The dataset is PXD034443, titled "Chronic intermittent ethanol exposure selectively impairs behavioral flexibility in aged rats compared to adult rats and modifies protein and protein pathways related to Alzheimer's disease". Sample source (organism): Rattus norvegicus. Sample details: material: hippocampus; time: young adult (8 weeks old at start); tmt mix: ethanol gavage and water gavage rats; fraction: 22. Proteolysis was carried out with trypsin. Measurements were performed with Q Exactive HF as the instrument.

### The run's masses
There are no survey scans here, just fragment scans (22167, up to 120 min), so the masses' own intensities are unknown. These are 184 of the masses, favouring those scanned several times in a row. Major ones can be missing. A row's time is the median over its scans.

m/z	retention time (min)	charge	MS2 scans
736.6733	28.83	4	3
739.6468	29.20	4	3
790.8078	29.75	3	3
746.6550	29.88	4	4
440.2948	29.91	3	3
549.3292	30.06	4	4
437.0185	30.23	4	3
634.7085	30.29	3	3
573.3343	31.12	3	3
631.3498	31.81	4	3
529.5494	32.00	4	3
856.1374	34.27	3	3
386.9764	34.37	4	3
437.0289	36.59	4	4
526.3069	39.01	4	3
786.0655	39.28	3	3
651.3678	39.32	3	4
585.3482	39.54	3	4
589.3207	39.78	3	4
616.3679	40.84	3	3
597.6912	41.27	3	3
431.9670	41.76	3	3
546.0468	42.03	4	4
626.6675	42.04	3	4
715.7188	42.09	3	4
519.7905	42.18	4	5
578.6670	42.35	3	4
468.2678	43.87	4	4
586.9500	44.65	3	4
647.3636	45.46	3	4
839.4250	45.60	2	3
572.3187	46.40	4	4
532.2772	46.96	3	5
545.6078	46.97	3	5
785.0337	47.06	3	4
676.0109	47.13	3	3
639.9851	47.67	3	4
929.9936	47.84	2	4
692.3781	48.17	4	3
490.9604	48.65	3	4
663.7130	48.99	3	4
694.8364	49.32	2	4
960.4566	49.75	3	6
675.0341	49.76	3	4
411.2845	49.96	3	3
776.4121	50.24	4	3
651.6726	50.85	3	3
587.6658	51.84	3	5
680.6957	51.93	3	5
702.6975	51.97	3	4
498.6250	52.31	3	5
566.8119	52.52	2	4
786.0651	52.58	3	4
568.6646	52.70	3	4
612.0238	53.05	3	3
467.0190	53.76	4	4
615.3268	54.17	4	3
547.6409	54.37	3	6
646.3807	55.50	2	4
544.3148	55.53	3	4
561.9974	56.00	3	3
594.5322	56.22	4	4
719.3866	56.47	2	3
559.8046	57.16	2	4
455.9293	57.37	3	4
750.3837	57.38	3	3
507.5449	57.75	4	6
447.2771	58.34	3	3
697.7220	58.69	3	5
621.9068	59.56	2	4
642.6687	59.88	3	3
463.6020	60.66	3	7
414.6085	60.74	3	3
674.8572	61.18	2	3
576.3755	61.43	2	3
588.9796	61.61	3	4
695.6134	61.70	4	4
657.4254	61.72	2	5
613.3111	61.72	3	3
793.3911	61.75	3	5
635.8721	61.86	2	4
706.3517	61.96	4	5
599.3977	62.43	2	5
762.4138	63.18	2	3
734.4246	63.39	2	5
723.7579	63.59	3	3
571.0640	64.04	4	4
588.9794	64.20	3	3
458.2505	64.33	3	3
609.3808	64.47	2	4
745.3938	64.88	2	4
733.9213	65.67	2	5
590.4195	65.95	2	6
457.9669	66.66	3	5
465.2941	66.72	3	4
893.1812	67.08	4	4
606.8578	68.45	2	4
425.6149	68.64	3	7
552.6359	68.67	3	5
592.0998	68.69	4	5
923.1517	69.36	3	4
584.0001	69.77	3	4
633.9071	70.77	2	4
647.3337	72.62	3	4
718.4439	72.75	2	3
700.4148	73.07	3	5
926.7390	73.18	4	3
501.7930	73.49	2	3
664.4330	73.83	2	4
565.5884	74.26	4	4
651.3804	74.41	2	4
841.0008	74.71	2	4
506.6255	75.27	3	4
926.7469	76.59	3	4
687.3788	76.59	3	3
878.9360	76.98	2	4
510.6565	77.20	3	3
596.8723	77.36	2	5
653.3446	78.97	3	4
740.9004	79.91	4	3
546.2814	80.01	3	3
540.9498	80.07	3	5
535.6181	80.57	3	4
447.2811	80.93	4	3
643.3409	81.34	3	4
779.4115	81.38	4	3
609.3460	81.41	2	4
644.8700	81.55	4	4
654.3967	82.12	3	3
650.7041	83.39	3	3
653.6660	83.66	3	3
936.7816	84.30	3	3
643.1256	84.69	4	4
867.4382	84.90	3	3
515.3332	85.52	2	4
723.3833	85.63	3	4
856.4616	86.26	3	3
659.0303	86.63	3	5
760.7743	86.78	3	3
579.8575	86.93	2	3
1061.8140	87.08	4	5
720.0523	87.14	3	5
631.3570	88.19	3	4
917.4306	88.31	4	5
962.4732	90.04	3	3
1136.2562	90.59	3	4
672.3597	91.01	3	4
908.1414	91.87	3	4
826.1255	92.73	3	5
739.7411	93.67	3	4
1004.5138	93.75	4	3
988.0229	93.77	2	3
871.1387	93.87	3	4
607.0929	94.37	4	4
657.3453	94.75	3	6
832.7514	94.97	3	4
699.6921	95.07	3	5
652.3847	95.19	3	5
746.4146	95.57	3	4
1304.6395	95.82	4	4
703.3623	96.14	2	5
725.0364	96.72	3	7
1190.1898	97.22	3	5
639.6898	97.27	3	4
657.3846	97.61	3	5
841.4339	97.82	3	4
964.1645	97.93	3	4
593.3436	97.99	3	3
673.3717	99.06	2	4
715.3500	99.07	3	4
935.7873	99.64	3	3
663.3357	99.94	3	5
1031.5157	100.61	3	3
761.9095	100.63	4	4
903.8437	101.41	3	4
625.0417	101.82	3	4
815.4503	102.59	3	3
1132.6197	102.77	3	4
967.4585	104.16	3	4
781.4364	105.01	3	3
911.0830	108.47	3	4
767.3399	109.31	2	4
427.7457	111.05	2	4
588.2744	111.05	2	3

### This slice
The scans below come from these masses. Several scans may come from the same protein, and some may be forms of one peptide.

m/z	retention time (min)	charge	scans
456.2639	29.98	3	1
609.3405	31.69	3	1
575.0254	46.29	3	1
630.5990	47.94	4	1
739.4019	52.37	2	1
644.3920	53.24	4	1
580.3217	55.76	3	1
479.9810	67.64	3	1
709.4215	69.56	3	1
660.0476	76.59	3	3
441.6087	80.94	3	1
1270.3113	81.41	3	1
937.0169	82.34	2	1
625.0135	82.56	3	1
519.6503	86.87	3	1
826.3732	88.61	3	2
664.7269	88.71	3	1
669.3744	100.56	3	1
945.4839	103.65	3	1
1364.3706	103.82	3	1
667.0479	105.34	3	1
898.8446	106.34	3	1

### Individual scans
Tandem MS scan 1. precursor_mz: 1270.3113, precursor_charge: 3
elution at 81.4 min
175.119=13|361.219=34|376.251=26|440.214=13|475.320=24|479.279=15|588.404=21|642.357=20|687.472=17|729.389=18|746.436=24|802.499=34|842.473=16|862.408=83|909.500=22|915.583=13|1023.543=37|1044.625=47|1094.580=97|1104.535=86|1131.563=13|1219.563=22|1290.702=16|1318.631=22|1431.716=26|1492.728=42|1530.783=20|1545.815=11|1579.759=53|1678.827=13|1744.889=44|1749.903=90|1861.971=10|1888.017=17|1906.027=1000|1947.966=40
Plausible peptides:
1. (+304.21)-SSPGLYNAPVQDSLQPTAVSPTYSSDISPVSPSR, probability 90%
From: Synaptopodin (Synpo, Q9Z327)
Ion assignments: y1 (175.119); y6 (642.357); y7 (729.389); y8 (842.473); y11 (1131.563); y14 (1492.728); y15 (1579.759); y16 (1678.827); y19 (1947.966); b2 (479.279); b5 (746.436); b6 (909.500); b7 (1023.543); b8 (1094.580); b10 (1290.702); b15 (1861.971); int(PVQD) (440.214)

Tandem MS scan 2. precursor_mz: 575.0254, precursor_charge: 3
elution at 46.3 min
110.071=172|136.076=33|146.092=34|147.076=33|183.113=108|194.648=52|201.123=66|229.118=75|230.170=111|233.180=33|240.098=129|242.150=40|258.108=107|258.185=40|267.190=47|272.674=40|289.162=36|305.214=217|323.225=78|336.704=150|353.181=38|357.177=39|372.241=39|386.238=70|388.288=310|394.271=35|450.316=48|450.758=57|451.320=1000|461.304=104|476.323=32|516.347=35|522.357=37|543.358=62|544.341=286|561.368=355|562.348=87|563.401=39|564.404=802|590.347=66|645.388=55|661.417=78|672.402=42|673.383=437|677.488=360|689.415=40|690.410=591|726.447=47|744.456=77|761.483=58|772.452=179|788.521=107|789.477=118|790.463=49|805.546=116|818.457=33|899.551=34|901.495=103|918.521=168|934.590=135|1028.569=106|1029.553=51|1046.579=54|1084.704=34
Plausible peptides:
1. QK(+304.21)EVEQLIK(+304.21), probability 99%
From: Proteasome subunit alpha type-4 (Psma4, P21670)
Ion assignments: y1 (451.320); y2 (564.404); y3 (677.488); y4 (805.546); y5 (934.590); b2 (561.368); b3 (690.410); b4 (789.477); b5 (918.521); b6 (1046.579); y4-NH3 (788.521); b2-H2O (543.358); b2-NH3 (544.341); b2-NH3^2 (272.674); b3-H2O (672.402); b3-NH3 (673.383); b3-H2O^2 (336.704); b4-NH3 (772.452); b4-H2O^2 (386.238); b5-NH3 (901.495); b5-H2O^2 (450.758); b6-H2O (1028.569); b6-NH3 (1029.553); a4 (761.483); int(EV-CO) (201.123); int(EV) (229.118); int(EQ-H2O) (240.098); int(QL) (242.150); int(EQ) (258.108); int(VEQ) (357.177); int(K(+304.21)E) (562.348); int(K(+304.21)EV) (661.417); int(K(+304.21)EVE) (790.463); cleaved tag (305.214)

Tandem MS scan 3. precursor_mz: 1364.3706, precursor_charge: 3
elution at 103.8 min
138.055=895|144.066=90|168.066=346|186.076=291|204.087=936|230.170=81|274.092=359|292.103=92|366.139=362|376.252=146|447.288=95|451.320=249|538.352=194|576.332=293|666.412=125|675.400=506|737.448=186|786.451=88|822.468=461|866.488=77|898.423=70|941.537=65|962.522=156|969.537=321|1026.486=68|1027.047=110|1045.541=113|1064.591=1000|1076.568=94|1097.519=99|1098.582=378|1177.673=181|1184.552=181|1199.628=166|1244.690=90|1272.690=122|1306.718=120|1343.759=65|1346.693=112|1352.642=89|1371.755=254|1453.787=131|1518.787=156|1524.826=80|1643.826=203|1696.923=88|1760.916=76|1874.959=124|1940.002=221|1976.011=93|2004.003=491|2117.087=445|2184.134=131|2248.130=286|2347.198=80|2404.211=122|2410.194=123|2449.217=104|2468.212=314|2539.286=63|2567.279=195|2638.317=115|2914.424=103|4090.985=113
Plausible peptides:
1. (+304.21)-SAIRDDNPVVM(+15.99)LENELMYGVAFELPTEAQSK(+304.21), probability 98%
From: Pyruvate dehydrogenase E1 component subunit beta, mitochondrial (Pdhb, P49432)
Ion assignments: y1 (451.320); y2 (538.352); y3 (666.412); y4 (737.448); y5 (866.488); y7 (1064.591); y8 (1177.673); y9 (1306.718); y10 (1453.787); y11 (1524.826); b6 (962.522); b7 (1076.568); b9 (1272.690); b10 (1371.755); b11 (1518.787); b13 (1760.916); b14 (1874.959); b15 (2004.003); b16 (2117.087); b17 (2248.130); b19 (2468.212); b20 (2567.279); b21 (2638.317); b23 (2914.424); b13-CH4SO (1696.923); b15-CH4SO (1940.002); b17-CH4SO (2184.134); b18-CH4SO (2347.198); b19-CH4SO (2404.211); a9 (1244.690); a10 (1343.759); a15 (1976.011); a20 (2539.286)

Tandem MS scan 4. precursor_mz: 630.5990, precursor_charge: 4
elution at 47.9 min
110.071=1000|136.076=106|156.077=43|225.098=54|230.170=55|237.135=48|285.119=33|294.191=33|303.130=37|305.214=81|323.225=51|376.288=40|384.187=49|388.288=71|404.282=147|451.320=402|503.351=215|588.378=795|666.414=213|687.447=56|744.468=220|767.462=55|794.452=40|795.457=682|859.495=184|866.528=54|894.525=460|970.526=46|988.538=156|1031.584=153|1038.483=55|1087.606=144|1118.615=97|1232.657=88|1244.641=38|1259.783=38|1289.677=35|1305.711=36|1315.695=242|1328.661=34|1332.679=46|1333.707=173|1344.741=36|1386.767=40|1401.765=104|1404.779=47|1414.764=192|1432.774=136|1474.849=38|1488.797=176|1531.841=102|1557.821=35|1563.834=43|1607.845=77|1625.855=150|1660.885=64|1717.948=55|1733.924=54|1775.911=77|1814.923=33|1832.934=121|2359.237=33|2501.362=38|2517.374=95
Plausible peptides:
1. (+304.21)-VVYEVHSGGTVVEN(+0.98)GVHK(+304.21), probability 99%
From: Paralemmin A kinase anchor protein (Pakap, A0A8I6A5A3)
Ion assignments: y1 (451.320); y2 (588.378); y3 (687.447); y4 (744.468); y5 (859.495); y6 (988.538); y7 (1087.606); y10 (1344.741); y11 (1401.765); y12 (1488.797); y13 (1625.855); b1 (404.282); b2 (503.351); b3 (666.414); b4 (795.457); b5 (894.525); b6 (1031.584); b7 (1118.615); b9 (1232.657); b10 (1333.707); b11 (1432.774); b12 (1531.841); b13 (1660.885); b14 (1775.911); b15 (1832.934); y6-H2O (970.526); y13-H2O (1607.845); b10-H2O (1315.695); b11-H2O (1414.764); b15-H2O (1814.923); a1 (376.288); a4 (767.462); a5 (866.528); a10 (1305.711); a11 (1404.779); int(HS) (225.098); int(VH) (237.135); int(SGGT) (303.130); imm. H (110.071); imm. Y (136.076); cleaved tag (305.214)

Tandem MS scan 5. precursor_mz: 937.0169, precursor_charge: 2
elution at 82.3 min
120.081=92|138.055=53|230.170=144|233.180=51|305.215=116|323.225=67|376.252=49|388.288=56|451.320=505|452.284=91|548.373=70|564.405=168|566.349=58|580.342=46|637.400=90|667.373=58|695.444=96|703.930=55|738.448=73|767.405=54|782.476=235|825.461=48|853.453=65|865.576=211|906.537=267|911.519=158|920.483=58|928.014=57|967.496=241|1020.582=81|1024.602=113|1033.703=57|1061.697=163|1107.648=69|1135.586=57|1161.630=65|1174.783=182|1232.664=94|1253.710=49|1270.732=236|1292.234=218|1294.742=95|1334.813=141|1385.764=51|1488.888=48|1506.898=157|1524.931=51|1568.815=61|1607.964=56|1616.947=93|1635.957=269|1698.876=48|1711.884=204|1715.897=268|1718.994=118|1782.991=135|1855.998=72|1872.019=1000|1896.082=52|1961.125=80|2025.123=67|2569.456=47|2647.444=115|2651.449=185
Plausible peptides:
1. (+304.21)-FQSWNPATWK(+304.21), probability 99%
From: Isoform 3 of Dynamin-1-like protein (Dnm1l, O35303-3)
Ion assignments: y1 (451.320); y2 (637.400); y3 (738.448); y5 (906.537); y6 (1020.582); b1 (452.284); b2 (580.342); b3 (667.373); b4 (853.453); b5 (967.496); b7 (1135.586); a4 (825.461); precursor-H2O^2 (928.014); imm. F (120.081); cleaved tag (305.215)
Likely co-fragmented peptide: (+304.21)-AGK(+304.21)PVIC(+57.02)ATQM(+15.99)LESMIK(+304.21) (3+, m/z 935.87): y2 (564.405); y3 (695.444); y4 (782.476); b3 (865.576); y5 (911.519); y6 (1024.602); b5 (1061.697); b6 (1174.783); b7 (1334.813); b9 (1506.898)

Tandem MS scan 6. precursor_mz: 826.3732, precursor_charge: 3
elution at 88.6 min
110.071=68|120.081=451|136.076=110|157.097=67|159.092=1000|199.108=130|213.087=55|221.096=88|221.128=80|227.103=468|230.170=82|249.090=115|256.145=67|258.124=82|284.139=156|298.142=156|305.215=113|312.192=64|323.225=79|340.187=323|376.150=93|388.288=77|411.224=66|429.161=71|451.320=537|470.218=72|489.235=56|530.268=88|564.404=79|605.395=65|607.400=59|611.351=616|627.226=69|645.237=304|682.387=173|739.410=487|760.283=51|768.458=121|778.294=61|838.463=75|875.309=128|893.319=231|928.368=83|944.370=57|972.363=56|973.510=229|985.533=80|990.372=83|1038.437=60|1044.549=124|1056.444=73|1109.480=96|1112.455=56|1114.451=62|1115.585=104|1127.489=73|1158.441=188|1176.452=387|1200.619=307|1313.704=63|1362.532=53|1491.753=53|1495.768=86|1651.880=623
Plausible peptides:
1. M(+15.99)TPTDDTDPWWAAFSGAC(+57.02)K(+304.21), probability 98%
From: Aminoacylase-1A (Acy1a, Q6AYS7) (or a close relative)
Ion assignments: y1 (451.320); y2 (611.351); y3 (682.387); y4 (739.410); y6 (973.510); y7 (1044.549); y8 (1115.585); b2 (249.090); b7 (778.294); b8 (893.319); b9 (990.372); b10 (1176.452); b11 (1362.532); b7-H2O (760.283); b8-H2O (875.309); b9-H2O (972.363); b10-CH4SO (1112.455); b10-H2O (1158.441); a2 (221.096); int(TP) (199.108); int(DP) (213.087); int(PW-CO) (256.145); int(WA) (258.124); int(PW) (284.139); int(PTDD) (429.161); int(PWW) (470.218); int(PTDDTD) (645.237); imm. F (120.081); imm. W (159.092); cleaved tag (305.215)

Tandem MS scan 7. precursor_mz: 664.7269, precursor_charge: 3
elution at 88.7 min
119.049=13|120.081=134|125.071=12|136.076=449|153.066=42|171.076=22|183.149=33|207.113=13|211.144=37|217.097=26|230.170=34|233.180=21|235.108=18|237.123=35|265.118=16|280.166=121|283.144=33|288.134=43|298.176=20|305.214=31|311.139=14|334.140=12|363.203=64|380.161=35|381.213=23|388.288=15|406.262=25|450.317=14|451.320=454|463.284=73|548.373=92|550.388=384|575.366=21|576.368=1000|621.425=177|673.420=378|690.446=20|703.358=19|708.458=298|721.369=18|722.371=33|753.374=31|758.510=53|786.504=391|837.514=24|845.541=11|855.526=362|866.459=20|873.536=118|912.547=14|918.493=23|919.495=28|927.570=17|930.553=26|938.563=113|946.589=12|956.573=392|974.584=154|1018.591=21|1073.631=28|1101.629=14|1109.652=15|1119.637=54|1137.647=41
Plausible peptides:
1. (+304.21)-TGLPLSTYFSAVK(+304.21), probability 85%
2. (+304.21)-TGLPISTYFSAVK(+304.21), probability 15%
Leucine and isoleucine cannot be told apart here.
From: Glycerol kinase (Gk, Q63060)
Ion assignments for the leading candidate: y1 (451.320); y2 (550.388); y3 (621.425); y4 (708.458); y5 (855.526); y6 (1018.591); y7 (1119.637); b1 (406.262); b2 (463.284); b3 (576.368); b4 (673.420); b5 (786.504); b6 (873.536); b7 (974.584); b8 (1137.647); y4-H2O (690.446); y5-H2O (837.514); y7-H2O (1101.629); b7-H2O (956.573); a3 (548.373); a5 (758.510); a6 (845.541); a7 (946.589); a8 (1109.652); int(LP-CO) (183.149); int(FS-CO) (207.113); int(LP) (211.144); int(FS-H2O) (217.097); int(FS) (235.108); int(TY-CO) (237.123); int(TY) (265.118); int(PLS-H2O) (280.166); int(YF-CO) (283.144); int(PLS) (298.176); int(YF) (311.139); imm. F (120.081); imm. Y (136.076); cleaved tag (305.214)

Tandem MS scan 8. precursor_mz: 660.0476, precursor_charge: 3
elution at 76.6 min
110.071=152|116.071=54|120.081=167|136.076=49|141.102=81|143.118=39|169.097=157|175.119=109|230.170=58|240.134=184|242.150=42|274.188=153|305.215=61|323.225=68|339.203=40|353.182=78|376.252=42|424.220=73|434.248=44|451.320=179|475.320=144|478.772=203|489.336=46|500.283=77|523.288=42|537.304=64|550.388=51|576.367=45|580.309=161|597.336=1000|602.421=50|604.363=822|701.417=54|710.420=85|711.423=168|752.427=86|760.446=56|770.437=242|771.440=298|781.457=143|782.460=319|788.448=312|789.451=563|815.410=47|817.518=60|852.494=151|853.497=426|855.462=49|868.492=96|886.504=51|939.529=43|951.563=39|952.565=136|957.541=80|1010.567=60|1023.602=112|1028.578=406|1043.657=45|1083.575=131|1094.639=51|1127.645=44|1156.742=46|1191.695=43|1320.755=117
Plausible peptides:
1. (+304.21)-GLEPSPAAVAALPPEVR, probability 99%
From: Disco-interacting protein 2 homolog B (Dip2b, A0ABK0M0J6)
Ion assignments: y1 (175.119); y2 (274.188); y4 (500.283); y5 (597.336); y6 (710.420); y7 (781.457); y8 (852.494); y9 (951.563); b2 (475.320); b3 (604.363); b4 (701.417); b5 (788.448); y5-NH3 (580.309); b5-H2O (770.437); a3 (576.367); int(PAA) (240.134); int(AAV) (242.150); int(PAAV) (339.203); int(PSPA) (353.182); int(PSPAA) (424.220); int(PSPAAV) (523.288); cleaved tag (305.215)

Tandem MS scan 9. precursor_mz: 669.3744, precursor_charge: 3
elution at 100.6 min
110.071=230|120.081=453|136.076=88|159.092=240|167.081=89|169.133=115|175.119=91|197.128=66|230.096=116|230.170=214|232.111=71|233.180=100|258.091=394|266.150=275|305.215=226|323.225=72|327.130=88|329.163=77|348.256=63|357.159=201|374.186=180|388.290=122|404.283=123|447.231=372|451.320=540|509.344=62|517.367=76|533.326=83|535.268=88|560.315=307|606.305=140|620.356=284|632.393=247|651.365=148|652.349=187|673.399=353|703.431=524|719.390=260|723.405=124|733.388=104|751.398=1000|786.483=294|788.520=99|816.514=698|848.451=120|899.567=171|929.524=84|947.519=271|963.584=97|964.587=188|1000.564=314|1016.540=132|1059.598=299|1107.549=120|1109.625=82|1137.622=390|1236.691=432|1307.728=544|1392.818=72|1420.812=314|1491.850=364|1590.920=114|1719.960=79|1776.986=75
Plausible peptides:
1. (+304.21)-LDSMPVC(+57.02)LLLLGTNR, probability 99%
From: Vacuolar fusion protein MON1 homolog (Mon1b, A0A8I6G3S1)
Ion assignments: y1 (175.119); y4 (447.231); y5 (560.315); y6 (673.399); y7 (786.483); y8 (899.567); y9 (1059.598); b2 (533.326); b3 (620.356); b4 (751.398); b5 (848.451); b6 (947.519); b7 (1107.549); b4-H2O (733.388); a4 (723.405); int(PVC(+57.02)) (357.159); cleaved tag (305.215)

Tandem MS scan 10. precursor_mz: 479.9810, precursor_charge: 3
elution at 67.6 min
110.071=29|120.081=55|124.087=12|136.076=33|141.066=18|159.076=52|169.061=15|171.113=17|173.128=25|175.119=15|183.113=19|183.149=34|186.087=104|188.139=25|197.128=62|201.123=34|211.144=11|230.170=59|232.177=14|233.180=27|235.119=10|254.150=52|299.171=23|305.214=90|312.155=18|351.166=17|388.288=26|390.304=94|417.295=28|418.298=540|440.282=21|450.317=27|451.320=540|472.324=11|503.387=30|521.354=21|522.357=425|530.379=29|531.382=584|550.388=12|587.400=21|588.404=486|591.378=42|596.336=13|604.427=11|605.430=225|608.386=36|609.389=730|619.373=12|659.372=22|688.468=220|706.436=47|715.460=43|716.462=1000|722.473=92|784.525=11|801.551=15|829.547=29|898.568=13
Plausible peptides:
1. (+304.21)-LLGQISAK(+304.21), probability 99%
From: VIP peptides (Vip, P01283)
Ion assignments: y1 (451.320); y2 (522.357); y3 (609.389); y4 (722.473); b1 (418.298); b2 (531.382); b3 (588.404); b4 (716.462); b5 (829.547); y3-H2O (591.378); b6-H2O (898.568); a1 (390.304); a2 (503.387); a4 (688.468); a5 (801.551); int(SA-H2O) (141.066); int(SA) (159.076); int(LG) (171.113); int(IS-CO) (173.128); int(IS-H2O) (183.113); int(GQ) (186.087); int(IS) (201.123); int(LGQ) (299.171); cleaved tag (305.214)

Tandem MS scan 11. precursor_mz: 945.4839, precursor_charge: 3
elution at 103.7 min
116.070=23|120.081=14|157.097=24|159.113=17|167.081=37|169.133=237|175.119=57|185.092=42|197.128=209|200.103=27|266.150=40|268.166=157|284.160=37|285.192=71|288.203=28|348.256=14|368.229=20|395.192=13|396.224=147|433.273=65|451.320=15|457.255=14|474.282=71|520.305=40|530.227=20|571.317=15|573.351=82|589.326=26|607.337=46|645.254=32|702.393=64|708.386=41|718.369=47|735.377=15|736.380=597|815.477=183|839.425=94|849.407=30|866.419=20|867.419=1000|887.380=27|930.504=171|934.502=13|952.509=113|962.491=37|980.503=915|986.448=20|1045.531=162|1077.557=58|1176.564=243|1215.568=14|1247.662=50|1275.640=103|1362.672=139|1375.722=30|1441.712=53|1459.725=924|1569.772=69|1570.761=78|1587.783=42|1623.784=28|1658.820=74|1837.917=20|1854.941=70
Plausible peptides:
1. (+304.21)-QSSEMIPVAQPSVMDDIEVWLR, probability 99%
From: Target of myb1 like 2 membrane trafficking protein (Tom1l2, A0A8I5ZT36)
Ion assignments: y1 (175.119); y2 (288.203); y3 (474.282); y4 (573.351); y5 (702.393); y6 (815.477); y7 (930.504); y8 (1045.531); y9 (1176.564); y10 (1275.640); y11 (1362.672); y12 (1459.725); y13 (1587.783); y14 (1658.820); y16 (1854.941); b1 (433.273); b2 (520.305); b3 (607.337); b4 (736.380); b5 (867.419); b6 (980.503); b7 (1077.557); b9 (1247.662); b10 (1375.722); y3-NH3 (457.255); y12-H2O (1441.712); y13-H2O (1569.772); y13-NH3 (1570.761); y16-NH3 (1837.917); b3-H2O (589.326); b4-H2O (718.369); b5-H2O (849.407); b6-H2O (962.491); a4 (708.386); a5 (839.425); a6 (952.509); int(PS-CO) (157.097); int(PS-H2O) (167.081); int(PV-CO) (169.133); int(PS) (185.092); int(PV) (197.128); int(AQ) (200.103); int(PSV-H2O) (266.150); int(PVA) (268.166); int(PSV) (284.160); int(PVAQ) (396.224); int(PSVMD) (530.227); int(PSVMDD) (645.254)

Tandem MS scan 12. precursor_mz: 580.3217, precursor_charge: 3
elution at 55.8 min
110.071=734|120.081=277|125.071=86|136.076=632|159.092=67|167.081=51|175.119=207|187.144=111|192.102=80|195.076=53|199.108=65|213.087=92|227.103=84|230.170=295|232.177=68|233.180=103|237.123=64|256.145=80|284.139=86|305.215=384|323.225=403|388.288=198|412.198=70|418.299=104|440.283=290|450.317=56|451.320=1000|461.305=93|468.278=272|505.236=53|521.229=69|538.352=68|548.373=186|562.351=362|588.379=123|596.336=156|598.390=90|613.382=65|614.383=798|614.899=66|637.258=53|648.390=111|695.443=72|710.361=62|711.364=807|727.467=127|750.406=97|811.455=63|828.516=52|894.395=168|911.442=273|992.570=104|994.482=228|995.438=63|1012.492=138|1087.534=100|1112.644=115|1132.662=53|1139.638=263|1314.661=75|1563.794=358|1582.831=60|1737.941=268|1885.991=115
Plausible peptides:
1. (+304.21)-YQDAETLYK(+304.21), probability 99%
From: Kinesin light chain (Klc2, A0A8I5Y868)
Ion assignments: y1 (451.320); y2 (614.383); y3 (727.467); y4 (828.516); b1 (468.278); b2 (596.336); b3 (711.364); b5 (911.442); b6 (1012.492); b6-H2O (994.482); a1 (440.283); imm. Y (136.076); cleaved tag (305.215)

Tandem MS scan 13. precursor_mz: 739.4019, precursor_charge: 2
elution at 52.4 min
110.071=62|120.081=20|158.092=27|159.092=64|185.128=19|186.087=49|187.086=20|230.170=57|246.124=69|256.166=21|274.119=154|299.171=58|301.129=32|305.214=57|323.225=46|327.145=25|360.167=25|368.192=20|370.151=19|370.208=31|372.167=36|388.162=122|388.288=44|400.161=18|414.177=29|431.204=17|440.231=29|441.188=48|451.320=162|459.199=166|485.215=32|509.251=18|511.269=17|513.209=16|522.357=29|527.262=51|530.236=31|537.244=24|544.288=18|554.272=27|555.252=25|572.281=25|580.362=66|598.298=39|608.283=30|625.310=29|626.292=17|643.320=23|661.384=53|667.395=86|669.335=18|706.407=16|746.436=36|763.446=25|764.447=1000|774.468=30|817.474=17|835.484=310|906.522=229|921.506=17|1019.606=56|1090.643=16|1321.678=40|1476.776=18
Plausible peptides:
1. SWNALAAPSEK(+304.21), probability 99%
From: Cytoplasmic aconitate hydratase (Aco1, Q63270)
Ion assignments: y1 (451.320); y2 (580.362); y3 (667.395); y4 (764.447); y5 (835.484); y6 (906.522); y7 (1019.606); y8 (1090.643); b2 (274.119); b3 (388.162); b4 (459.199); b5 (572.281); b6 (643.320); y4-H2O (746.436); y5-H2O (817.474); b3-H2O (370.151); b4-H2O (441.188); b5-H2O (554.272); b5-NH3 (555.252); b6-H2O (625.310); b6-NH3 (626.292); a2 (246.124); a3 (360.167); a4 (431.204); a5 (544.288); int(NA-CO) (158.092); int(AL) (185.128); int(NA) (186.087); int(ALA) (256.166); int(NAL) (299.171); int(WN) (301.129); int(NALA) (370.208); int(WNA) (372.167); imm. W (159.092); cleaved tag (305.214)

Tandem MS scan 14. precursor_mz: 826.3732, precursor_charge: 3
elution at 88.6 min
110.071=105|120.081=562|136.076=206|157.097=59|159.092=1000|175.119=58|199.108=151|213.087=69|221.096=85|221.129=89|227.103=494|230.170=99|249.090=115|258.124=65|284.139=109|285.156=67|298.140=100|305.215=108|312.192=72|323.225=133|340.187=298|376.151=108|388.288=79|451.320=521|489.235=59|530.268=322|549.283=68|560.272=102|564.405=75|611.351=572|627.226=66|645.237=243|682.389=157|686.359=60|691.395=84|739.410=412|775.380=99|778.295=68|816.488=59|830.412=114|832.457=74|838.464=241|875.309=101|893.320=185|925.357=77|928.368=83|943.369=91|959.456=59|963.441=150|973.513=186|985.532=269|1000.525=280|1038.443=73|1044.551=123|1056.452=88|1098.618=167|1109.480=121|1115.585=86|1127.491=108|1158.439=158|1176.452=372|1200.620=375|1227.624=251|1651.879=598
The same precursor as scan 6 and at about the same time. The peaks in common include that scan's b10, y1, y2, y3, y4, y6, y7 and y8.
Plausible peptides:
1. M(+15.99)TPTDDTDPWWAAFSGAC(+57.02)K(+304.21), probability 98%
From: Aminoacylase-1A (Acy1a, Q6AYS7) (or a close relative)
Ion assignments: y1 (451.320); y2 (611.351); y3 (682.389); y4 (739.410); y6 (973.513); y7 (1044.551); y8 (1115.585); b2 (249.090); b7 (778.295); b8 (893.320); b10 (1176.452); b8-H2O (875.309); b10-H2O (1158.439); a2 (221.096); int(TP) (199.108); int(DP) (213.087); int(WA) (258.124); int(PW) (284.139); int(PTDDTD) (645.237); imm. F (120.081); imm. W (159.092); cleaved tag (305.215)

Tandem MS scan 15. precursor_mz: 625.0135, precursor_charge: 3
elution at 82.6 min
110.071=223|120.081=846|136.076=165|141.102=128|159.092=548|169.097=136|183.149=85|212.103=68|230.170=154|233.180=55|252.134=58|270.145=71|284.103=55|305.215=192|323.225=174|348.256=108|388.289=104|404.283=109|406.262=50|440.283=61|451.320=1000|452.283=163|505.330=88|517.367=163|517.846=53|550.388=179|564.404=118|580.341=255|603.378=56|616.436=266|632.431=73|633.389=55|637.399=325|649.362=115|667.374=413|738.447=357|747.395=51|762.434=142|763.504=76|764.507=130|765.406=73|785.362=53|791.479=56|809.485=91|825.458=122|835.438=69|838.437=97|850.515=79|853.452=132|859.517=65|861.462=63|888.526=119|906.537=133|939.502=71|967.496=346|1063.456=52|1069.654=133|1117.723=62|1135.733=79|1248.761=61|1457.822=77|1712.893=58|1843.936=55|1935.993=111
The same neutral mass as scan 5, at another charge and at about the same time. The peaks in common include that scan's b2, b3, b4, b5, y1, y2, y3 and y5.
Plausible peptides:
1. (+304.21)-FQSWNPATWK(+304.21), probability 99%
From: Isoform 3 of Dynamin-1-like protein (Dnm1l, O35303-3)
Ion assignments: y1 (451.320); y2 (637.399); y3 (738.447); y4 (809.485); y5 (906.537); b1 (452.283); b2 (580.341); b3 (667.374); b4 (853.452); b5 (967.496); y4-H2O (791.479); y5-H2O (888.526); b3-H2O (649.362); b4-H2O (835.438); a4 (825.458); a5 (939.502); int(PA-CO) (141.102); int(PA) (169.097); int(NP) (212.103); int(PAT-H2O) (252.134); int(PAT) (270.145); imm. F (120.081); imm. W (159.092); cleaved tag (305.215)

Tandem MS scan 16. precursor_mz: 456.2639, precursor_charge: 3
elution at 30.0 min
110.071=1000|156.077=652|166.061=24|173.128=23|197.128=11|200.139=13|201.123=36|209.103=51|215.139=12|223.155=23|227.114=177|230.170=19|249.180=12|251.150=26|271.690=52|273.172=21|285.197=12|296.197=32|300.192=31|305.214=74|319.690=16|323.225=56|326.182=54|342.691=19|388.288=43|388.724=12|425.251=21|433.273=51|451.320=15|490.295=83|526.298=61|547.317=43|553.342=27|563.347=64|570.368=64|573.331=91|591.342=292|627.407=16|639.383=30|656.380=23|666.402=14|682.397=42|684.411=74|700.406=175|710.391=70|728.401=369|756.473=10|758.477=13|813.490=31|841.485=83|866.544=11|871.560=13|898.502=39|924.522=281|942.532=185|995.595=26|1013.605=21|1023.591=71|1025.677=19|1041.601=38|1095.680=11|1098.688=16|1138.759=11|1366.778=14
Plausible peptides:
1. (+304.21)-QGTHITVVAH, probability 99%
From: Pyruvate dehydrogenase E1 component subunit beta, mitochondrial (Pdhb, P49432)
Ion assignments: y1 (156.077); y2 (227.114); y3 (326.182); y4 (425.251); y5 (526.298); y6 (639.383); y7^2 (388.724); b1 (433.273); b2 (490.295); b3 (591.342); b4 (728.401); b5 (841.485); b6 (942.532); b7 (1041.601); y2-H2O (209.103); b3-H2O (573.331); b4-H2O (710.391); b6-H2O (924.522); b7-H2O (1023.591); a3 (563.347); a4 (700.406); a5 (813.490); a7 (1013.605); precursor (1366.778); int(TV-CO) (173.128); int(IT-H2O) (197.128); int(TV) (201.123); int(IT) (215.139); int(HI-CO) (223.155); int(HI) (251.150); int(TVV) (300.192); imm. H (110.071); cleaved tag (305.214)

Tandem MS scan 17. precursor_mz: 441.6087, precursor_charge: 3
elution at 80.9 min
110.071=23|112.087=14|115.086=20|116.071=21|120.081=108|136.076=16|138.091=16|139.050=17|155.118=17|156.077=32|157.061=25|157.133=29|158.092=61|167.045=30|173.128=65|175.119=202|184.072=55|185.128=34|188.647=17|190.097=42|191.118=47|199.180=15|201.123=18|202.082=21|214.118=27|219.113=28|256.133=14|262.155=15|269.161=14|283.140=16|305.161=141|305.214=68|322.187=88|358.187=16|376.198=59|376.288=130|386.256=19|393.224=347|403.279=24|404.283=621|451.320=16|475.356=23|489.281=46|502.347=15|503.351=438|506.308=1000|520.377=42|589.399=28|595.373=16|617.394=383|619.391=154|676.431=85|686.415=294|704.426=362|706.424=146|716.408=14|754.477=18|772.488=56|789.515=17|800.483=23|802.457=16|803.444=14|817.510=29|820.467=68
Plausible peptides:
1. (+304.21)-VVNSILAFR, probability 99%
From: Aminoacylase-1A (Acy1a, Q6AYS7) (or a close relative)
Ion assignments: y1 (175.119); y2 (322.187); y3 (393.224); y4 (506.308); y5 (619.391); y6 (706.424); y7 (820.467); b1 (404.283); b2 (503.351); b3 (617.394); b4 (704.426); b5 (817.510); y1-NH3 (158.092); y2-NH3 (305.161); y3-NH3 (376.198); y4-NH3 (489.281); y7-H2O (802.457); y7-NH3 (803.444); b4-H2O (686.415); b5-NH3 (800.483); a1 (376.288); a2 (475.356); a3 (589.399); a4 (676.431); a5 (789.515); int(LA-CO) (157.133); int(SI-CO) (173.128); int(NS-H2O) (184.072); int(LA) (185.128); int(AF-CO) (191.118); int(SI) (201.123); int(NS) (202.082); int(VN) (214.118); int(AF) (219.113); imm. R-NH3 (112.087); imm. F (120.081); cleaved tag (305.214)

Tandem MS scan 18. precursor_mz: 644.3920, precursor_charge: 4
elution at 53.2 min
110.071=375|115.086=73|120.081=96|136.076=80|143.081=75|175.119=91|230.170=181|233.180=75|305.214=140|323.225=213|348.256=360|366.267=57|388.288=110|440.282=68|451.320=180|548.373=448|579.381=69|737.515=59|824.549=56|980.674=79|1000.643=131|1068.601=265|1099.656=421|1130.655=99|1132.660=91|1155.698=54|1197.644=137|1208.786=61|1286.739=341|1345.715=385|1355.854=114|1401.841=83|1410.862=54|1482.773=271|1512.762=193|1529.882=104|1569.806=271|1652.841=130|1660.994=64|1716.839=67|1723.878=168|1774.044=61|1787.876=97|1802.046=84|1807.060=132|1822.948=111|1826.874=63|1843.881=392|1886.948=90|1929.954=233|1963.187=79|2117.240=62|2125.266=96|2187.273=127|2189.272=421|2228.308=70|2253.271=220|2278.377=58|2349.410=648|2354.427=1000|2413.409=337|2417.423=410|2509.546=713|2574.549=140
Plausible peptides:
1. (+304.21)-K(+304.21)SM(+15.99)FTFVEK(+304.21)PK(+304.21), probability 90%
From: Synaptopodin (Synpo, Q9Z327)
Ion assignments: y1 (451.320); y2 (548.373); y3 (980.674); y5 (1208.786); y6 (1355.854); b1 (737.515); b2 (824.549); y10-CH4SO (1774.044); b5-CH4SO (1155.698); b7-CH4SO (1401.841); b9-CH4SO (1963.187); precursor (2574.549); imm. F (120.081); cleaved tag (305.214)

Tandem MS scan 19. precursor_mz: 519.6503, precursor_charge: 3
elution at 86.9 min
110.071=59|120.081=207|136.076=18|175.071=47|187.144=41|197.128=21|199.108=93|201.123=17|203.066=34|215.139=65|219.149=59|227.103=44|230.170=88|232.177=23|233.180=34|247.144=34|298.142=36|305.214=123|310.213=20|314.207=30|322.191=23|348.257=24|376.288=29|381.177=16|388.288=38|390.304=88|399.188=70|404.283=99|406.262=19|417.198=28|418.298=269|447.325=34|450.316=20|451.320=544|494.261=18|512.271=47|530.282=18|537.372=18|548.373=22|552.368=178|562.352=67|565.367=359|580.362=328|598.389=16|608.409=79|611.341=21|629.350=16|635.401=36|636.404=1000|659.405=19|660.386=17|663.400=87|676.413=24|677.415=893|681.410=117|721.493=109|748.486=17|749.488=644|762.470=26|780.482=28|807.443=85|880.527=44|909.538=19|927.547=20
Plausible peptides:
1. (+304.21)-IFALMPEK(+304.21), probability 99%
From: Small ribosomal subunit protein mS39 (Ptcd3, A0A8I6ANU2)
Ion assignments: y1 (451.320); y2 (580.362); y3 (677.415); b1 (418.298); b2 (565.367); b3 (636.404); b4 (749.488); b5 (880.527); y2-H2O (562.352); y3-H2O (659.405); y3-NH3 (660.386); a1 (390.304); a2 (537.372); a3 (608.409); a4 (721.493); int(PE-CO) (199.108); int(PE) (227.103); imm. F (120.081); cleaved tag (305.214)

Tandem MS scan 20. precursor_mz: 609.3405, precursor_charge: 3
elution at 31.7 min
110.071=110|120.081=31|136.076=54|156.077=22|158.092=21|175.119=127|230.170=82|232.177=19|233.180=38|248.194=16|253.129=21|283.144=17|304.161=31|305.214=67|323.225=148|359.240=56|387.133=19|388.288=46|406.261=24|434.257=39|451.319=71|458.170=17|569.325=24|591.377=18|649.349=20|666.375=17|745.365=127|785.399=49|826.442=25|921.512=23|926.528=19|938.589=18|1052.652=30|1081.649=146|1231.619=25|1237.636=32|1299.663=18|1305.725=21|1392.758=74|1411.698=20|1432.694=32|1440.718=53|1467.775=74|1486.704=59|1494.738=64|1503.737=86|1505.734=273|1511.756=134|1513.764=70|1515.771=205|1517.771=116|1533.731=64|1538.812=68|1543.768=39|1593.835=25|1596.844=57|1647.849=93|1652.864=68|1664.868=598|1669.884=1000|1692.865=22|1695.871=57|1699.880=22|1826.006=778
Plausible peptides:
1. (+304.21)-ESQK(+304.21)PC(+57.02)EALR, probability 90%
From: Calcium/calmodulin-dependent protein kinase kinase 2 (Camkk2, O88831)
Ion assignments: y1 (175.119); y3 (359.240); y6 (745.365); y8 (1305.725); y9 (1392.758); b1 (434.257); b3 (649.349); b4 (1081.649); b7 (1467.775); b8 (1538.812); y1-NH3 (158.092); a1 (406.261); precursor (1826.006); cleaved tag (305.214)

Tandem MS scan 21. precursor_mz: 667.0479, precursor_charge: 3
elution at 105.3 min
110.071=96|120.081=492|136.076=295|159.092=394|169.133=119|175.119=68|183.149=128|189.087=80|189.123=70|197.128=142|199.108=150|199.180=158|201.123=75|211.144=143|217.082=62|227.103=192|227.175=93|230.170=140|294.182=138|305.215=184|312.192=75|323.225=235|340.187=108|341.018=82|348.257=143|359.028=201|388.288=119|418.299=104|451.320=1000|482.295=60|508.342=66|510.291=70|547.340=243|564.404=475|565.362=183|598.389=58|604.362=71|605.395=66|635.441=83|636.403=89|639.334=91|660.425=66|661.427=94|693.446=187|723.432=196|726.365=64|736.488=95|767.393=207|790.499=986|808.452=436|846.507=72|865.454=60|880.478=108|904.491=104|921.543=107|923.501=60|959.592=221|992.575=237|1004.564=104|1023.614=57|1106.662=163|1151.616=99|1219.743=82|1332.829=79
Plausible peptides:
1. DTPLEGLEQLLPELK(+304.21), probability 90%
From: Transmembrane protein 143 (Tmem143, D3ZSD8)
Ion assignments: y1 (451.320); y2 (564.404); y3 (693.446); y4 (790.499); b2 (217.082); b7 (726.365); a2 (189.087); int(TPL-H2O) (294.182); int(TPL) (312.192); int(PLE) (340.187); int(PLEGL) (510.291); int(PLEGLE) (639.334); cleaved tag (305.215)

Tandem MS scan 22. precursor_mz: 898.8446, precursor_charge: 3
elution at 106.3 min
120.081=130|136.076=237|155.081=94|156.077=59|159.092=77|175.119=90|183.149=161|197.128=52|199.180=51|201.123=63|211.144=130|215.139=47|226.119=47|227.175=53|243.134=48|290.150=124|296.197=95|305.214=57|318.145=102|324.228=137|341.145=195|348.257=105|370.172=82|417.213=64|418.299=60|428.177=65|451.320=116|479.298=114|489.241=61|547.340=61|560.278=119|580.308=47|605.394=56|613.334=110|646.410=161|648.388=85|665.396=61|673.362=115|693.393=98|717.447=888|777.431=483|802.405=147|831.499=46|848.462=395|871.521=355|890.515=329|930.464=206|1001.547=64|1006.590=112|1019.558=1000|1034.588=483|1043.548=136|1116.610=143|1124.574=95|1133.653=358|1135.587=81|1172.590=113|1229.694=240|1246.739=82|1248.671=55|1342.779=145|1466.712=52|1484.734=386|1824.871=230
Plausible peptides:
1. (+304.21)-IEVAPGYVITVLTWPGTNPLLH, probability 99%
From: Aminoacylase-1A (Acy1a, Q6AYS7)
Ion assignments: y1 (156.077); y4 (479.298); y8 (848.462); y10 (1135.587); y11 (1248.671); b1 (418.299); b2 (547.340); b3 (646.410); b4 (717.447); b6 (871.521); b7 (1034.588); b8 (1133.653); b9 (1246.739); a7 (1006.590); int(APG) (226.119); int(PGY) (318.145); int(PLL) (324.228); int(PGTN) (370.172); int(PGYV) (417.213); int(PGTNPL) (580.308); imm. Y (136.076); imm. W (159.092); cleaved tag (305.214)

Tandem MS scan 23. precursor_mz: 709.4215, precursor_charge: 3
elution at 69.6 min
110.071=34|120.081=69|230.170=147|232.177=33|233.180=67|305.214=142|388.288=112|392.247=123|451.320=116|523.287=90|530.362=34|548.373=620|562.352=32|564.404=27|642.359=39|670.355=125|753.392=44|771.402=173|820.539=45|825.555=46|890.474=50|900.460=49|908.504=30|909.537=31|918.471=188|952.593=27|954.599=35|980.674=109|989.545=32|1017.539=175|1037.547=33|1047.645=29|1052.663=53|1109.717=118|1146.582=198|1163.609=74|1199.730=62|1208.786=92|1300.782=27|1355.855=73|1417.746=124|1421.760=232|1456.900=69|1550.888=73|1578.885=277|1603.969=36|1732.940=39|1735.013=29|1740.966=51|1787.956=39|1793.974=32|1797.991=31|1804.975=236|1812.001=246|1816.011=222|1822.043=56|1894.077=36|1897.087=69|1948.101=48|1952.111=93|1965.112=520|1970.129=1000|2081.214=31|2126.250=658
Compared with scan 18, the neutral mass is about 448.30 Da lighter. Recurring here: scan 18's y1, y2, y3, y5 and y6.
Plausible peptides:
1. (+304.21)-SMFTFVEK(+304.21)PK(+304.21), probability 99%
From: Synaptopodin (Synpo, Q9Z327)
Ion assignments: y1 (451.320); y2 (548.373); y3 (980.674); y4 (1109.717); y5 (1208.786); y6 (1355.855); y7 (1456.900); y8 (1603.969); y9 (1735.013); b1 (392.247); b2 (523.287); b3 (670.355); b4 (771.402); b5 (918.471); b6 (1017.539); b7 (1146.582); b8 (1578.885); y2-H2O (530.362); b4-H2O (753.392); b5-H2O (900.460); a3 (642.359); a5 (890.474); a6 (989.545); a8 (1550.888); precursor (2126.250); imm. F (120.081); cleaved tag (305.214)

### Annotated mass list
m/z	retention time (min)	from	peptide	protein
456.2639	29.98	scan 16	(+304.21)-QGTHITVVAH	Pdhb
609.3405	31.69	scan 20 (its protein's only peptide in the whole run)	(+304.21)-ESQK(+304.21)PC(+57.02)EALR	Camkk2 (rests on one peptide)
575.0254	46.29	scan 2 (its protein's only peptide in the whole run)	QK(+304.21)EVEQLIK(+304.21)	Psma4 (rests on one peptide)
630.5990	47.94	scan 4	(+304.21)-VVYEVHSGGTVVEN(+0.98)GVHK(+304.21)	Pakap
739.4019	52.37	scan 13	SWNALAAPSEK(+304.21)	Aco1
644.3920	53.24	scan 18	(+304.21)-K(+304.21)SM(+15.99)FTFVEK(+304.21)PK(+304.21)	Synpo
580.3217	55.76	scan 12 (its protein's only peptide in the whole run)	(+304.21)-YQDAETLYK(+304.21)	Klc2 (rests on one peptide)
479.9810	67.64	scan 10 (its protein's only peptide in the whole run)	(+304.21)-LLGQISAK(+304.21)	Vip (rests on one peptide)
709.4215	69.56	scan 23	(+304.21)-SMFTFVEK(+304.21)PK(+304.21)	Synpo
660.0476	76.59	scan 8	(+304.21)-GLEPSPAAVAALPPEVR	Dip2b
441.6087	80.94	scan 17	(+304.21)-VVNSILAFR	Acy1a (or a close relative)
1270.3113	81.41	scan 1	(+304.21)-SSPGLYNAPVQDSLQPTAVSPTYSSDISPVSPSR	Synpo
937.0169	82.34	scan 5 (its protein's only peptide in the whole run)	(+304.21)-FQSWNPATWK(+304.21)	Dnm1l (rests on one peptide)
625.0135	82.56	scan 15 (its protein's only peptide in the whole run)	(+304.21)-FQSWNPATWK(+304.21)	Dnm1l (rests on one peptide)
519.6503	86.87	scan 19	(+304.21)-IFALMPEK(+304.21)	Ptcd3
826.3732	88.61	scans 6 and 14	M(+15.99)TPTDDTDPWWAAFSGAC(+57.02)K(+304.21)	Acy1a (or a close relative)
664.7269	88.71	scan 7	(+304.21)-TGLPLSTYFSAVK(+304.21)	Gk
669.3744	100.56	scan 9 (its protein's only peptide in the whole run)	(+304.21)-LDSMPVC(+57.02)LLLLGTNR	Mon1b (rests on one peptide)
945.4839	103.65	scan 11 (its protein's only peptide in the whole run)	(+304.21)-QSSEMIPVAQPSVMDDIEVWLR	Tom1l2 (rests on one peptide)
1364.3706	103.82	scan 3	(+304.21)-SAIRDDNPVVM(+15.99)LENELMYGVAFELPTEAQSK(+304.21)	Pdhb
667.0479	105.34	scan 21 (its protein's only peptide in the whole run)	DTPLEGLEQLLPELK(+304.21)	Tmem143 (rests on one peptide)
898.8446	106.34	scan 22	(+304.21)-IEVAPGYVITVLTWPGTNPLLH	Acy1a

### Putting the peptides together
- Scans 1, 18 and 23: 3 peptides of Synaptopodin (Synpo, Q9Z327). These scans cover residues 611-621 and 865-898 of its 931 residues.
- Scans 3 and 16: 2 peptides of Pyruvate dehydrogenase E1 component subunit beta, mitochondrial (Pdhb, P49432). These scans cover residues 189-219 and 233-242 of its 359 residues.
- Scans 6, 14, 17 and 22: 3 peptides of Aminoacylase-1A (Acy1a, Q6AYS7). These scans cover residues 52-73, 222-230 and 314-332 of its 408 residues. 2 of the peptides could also come from a close relative.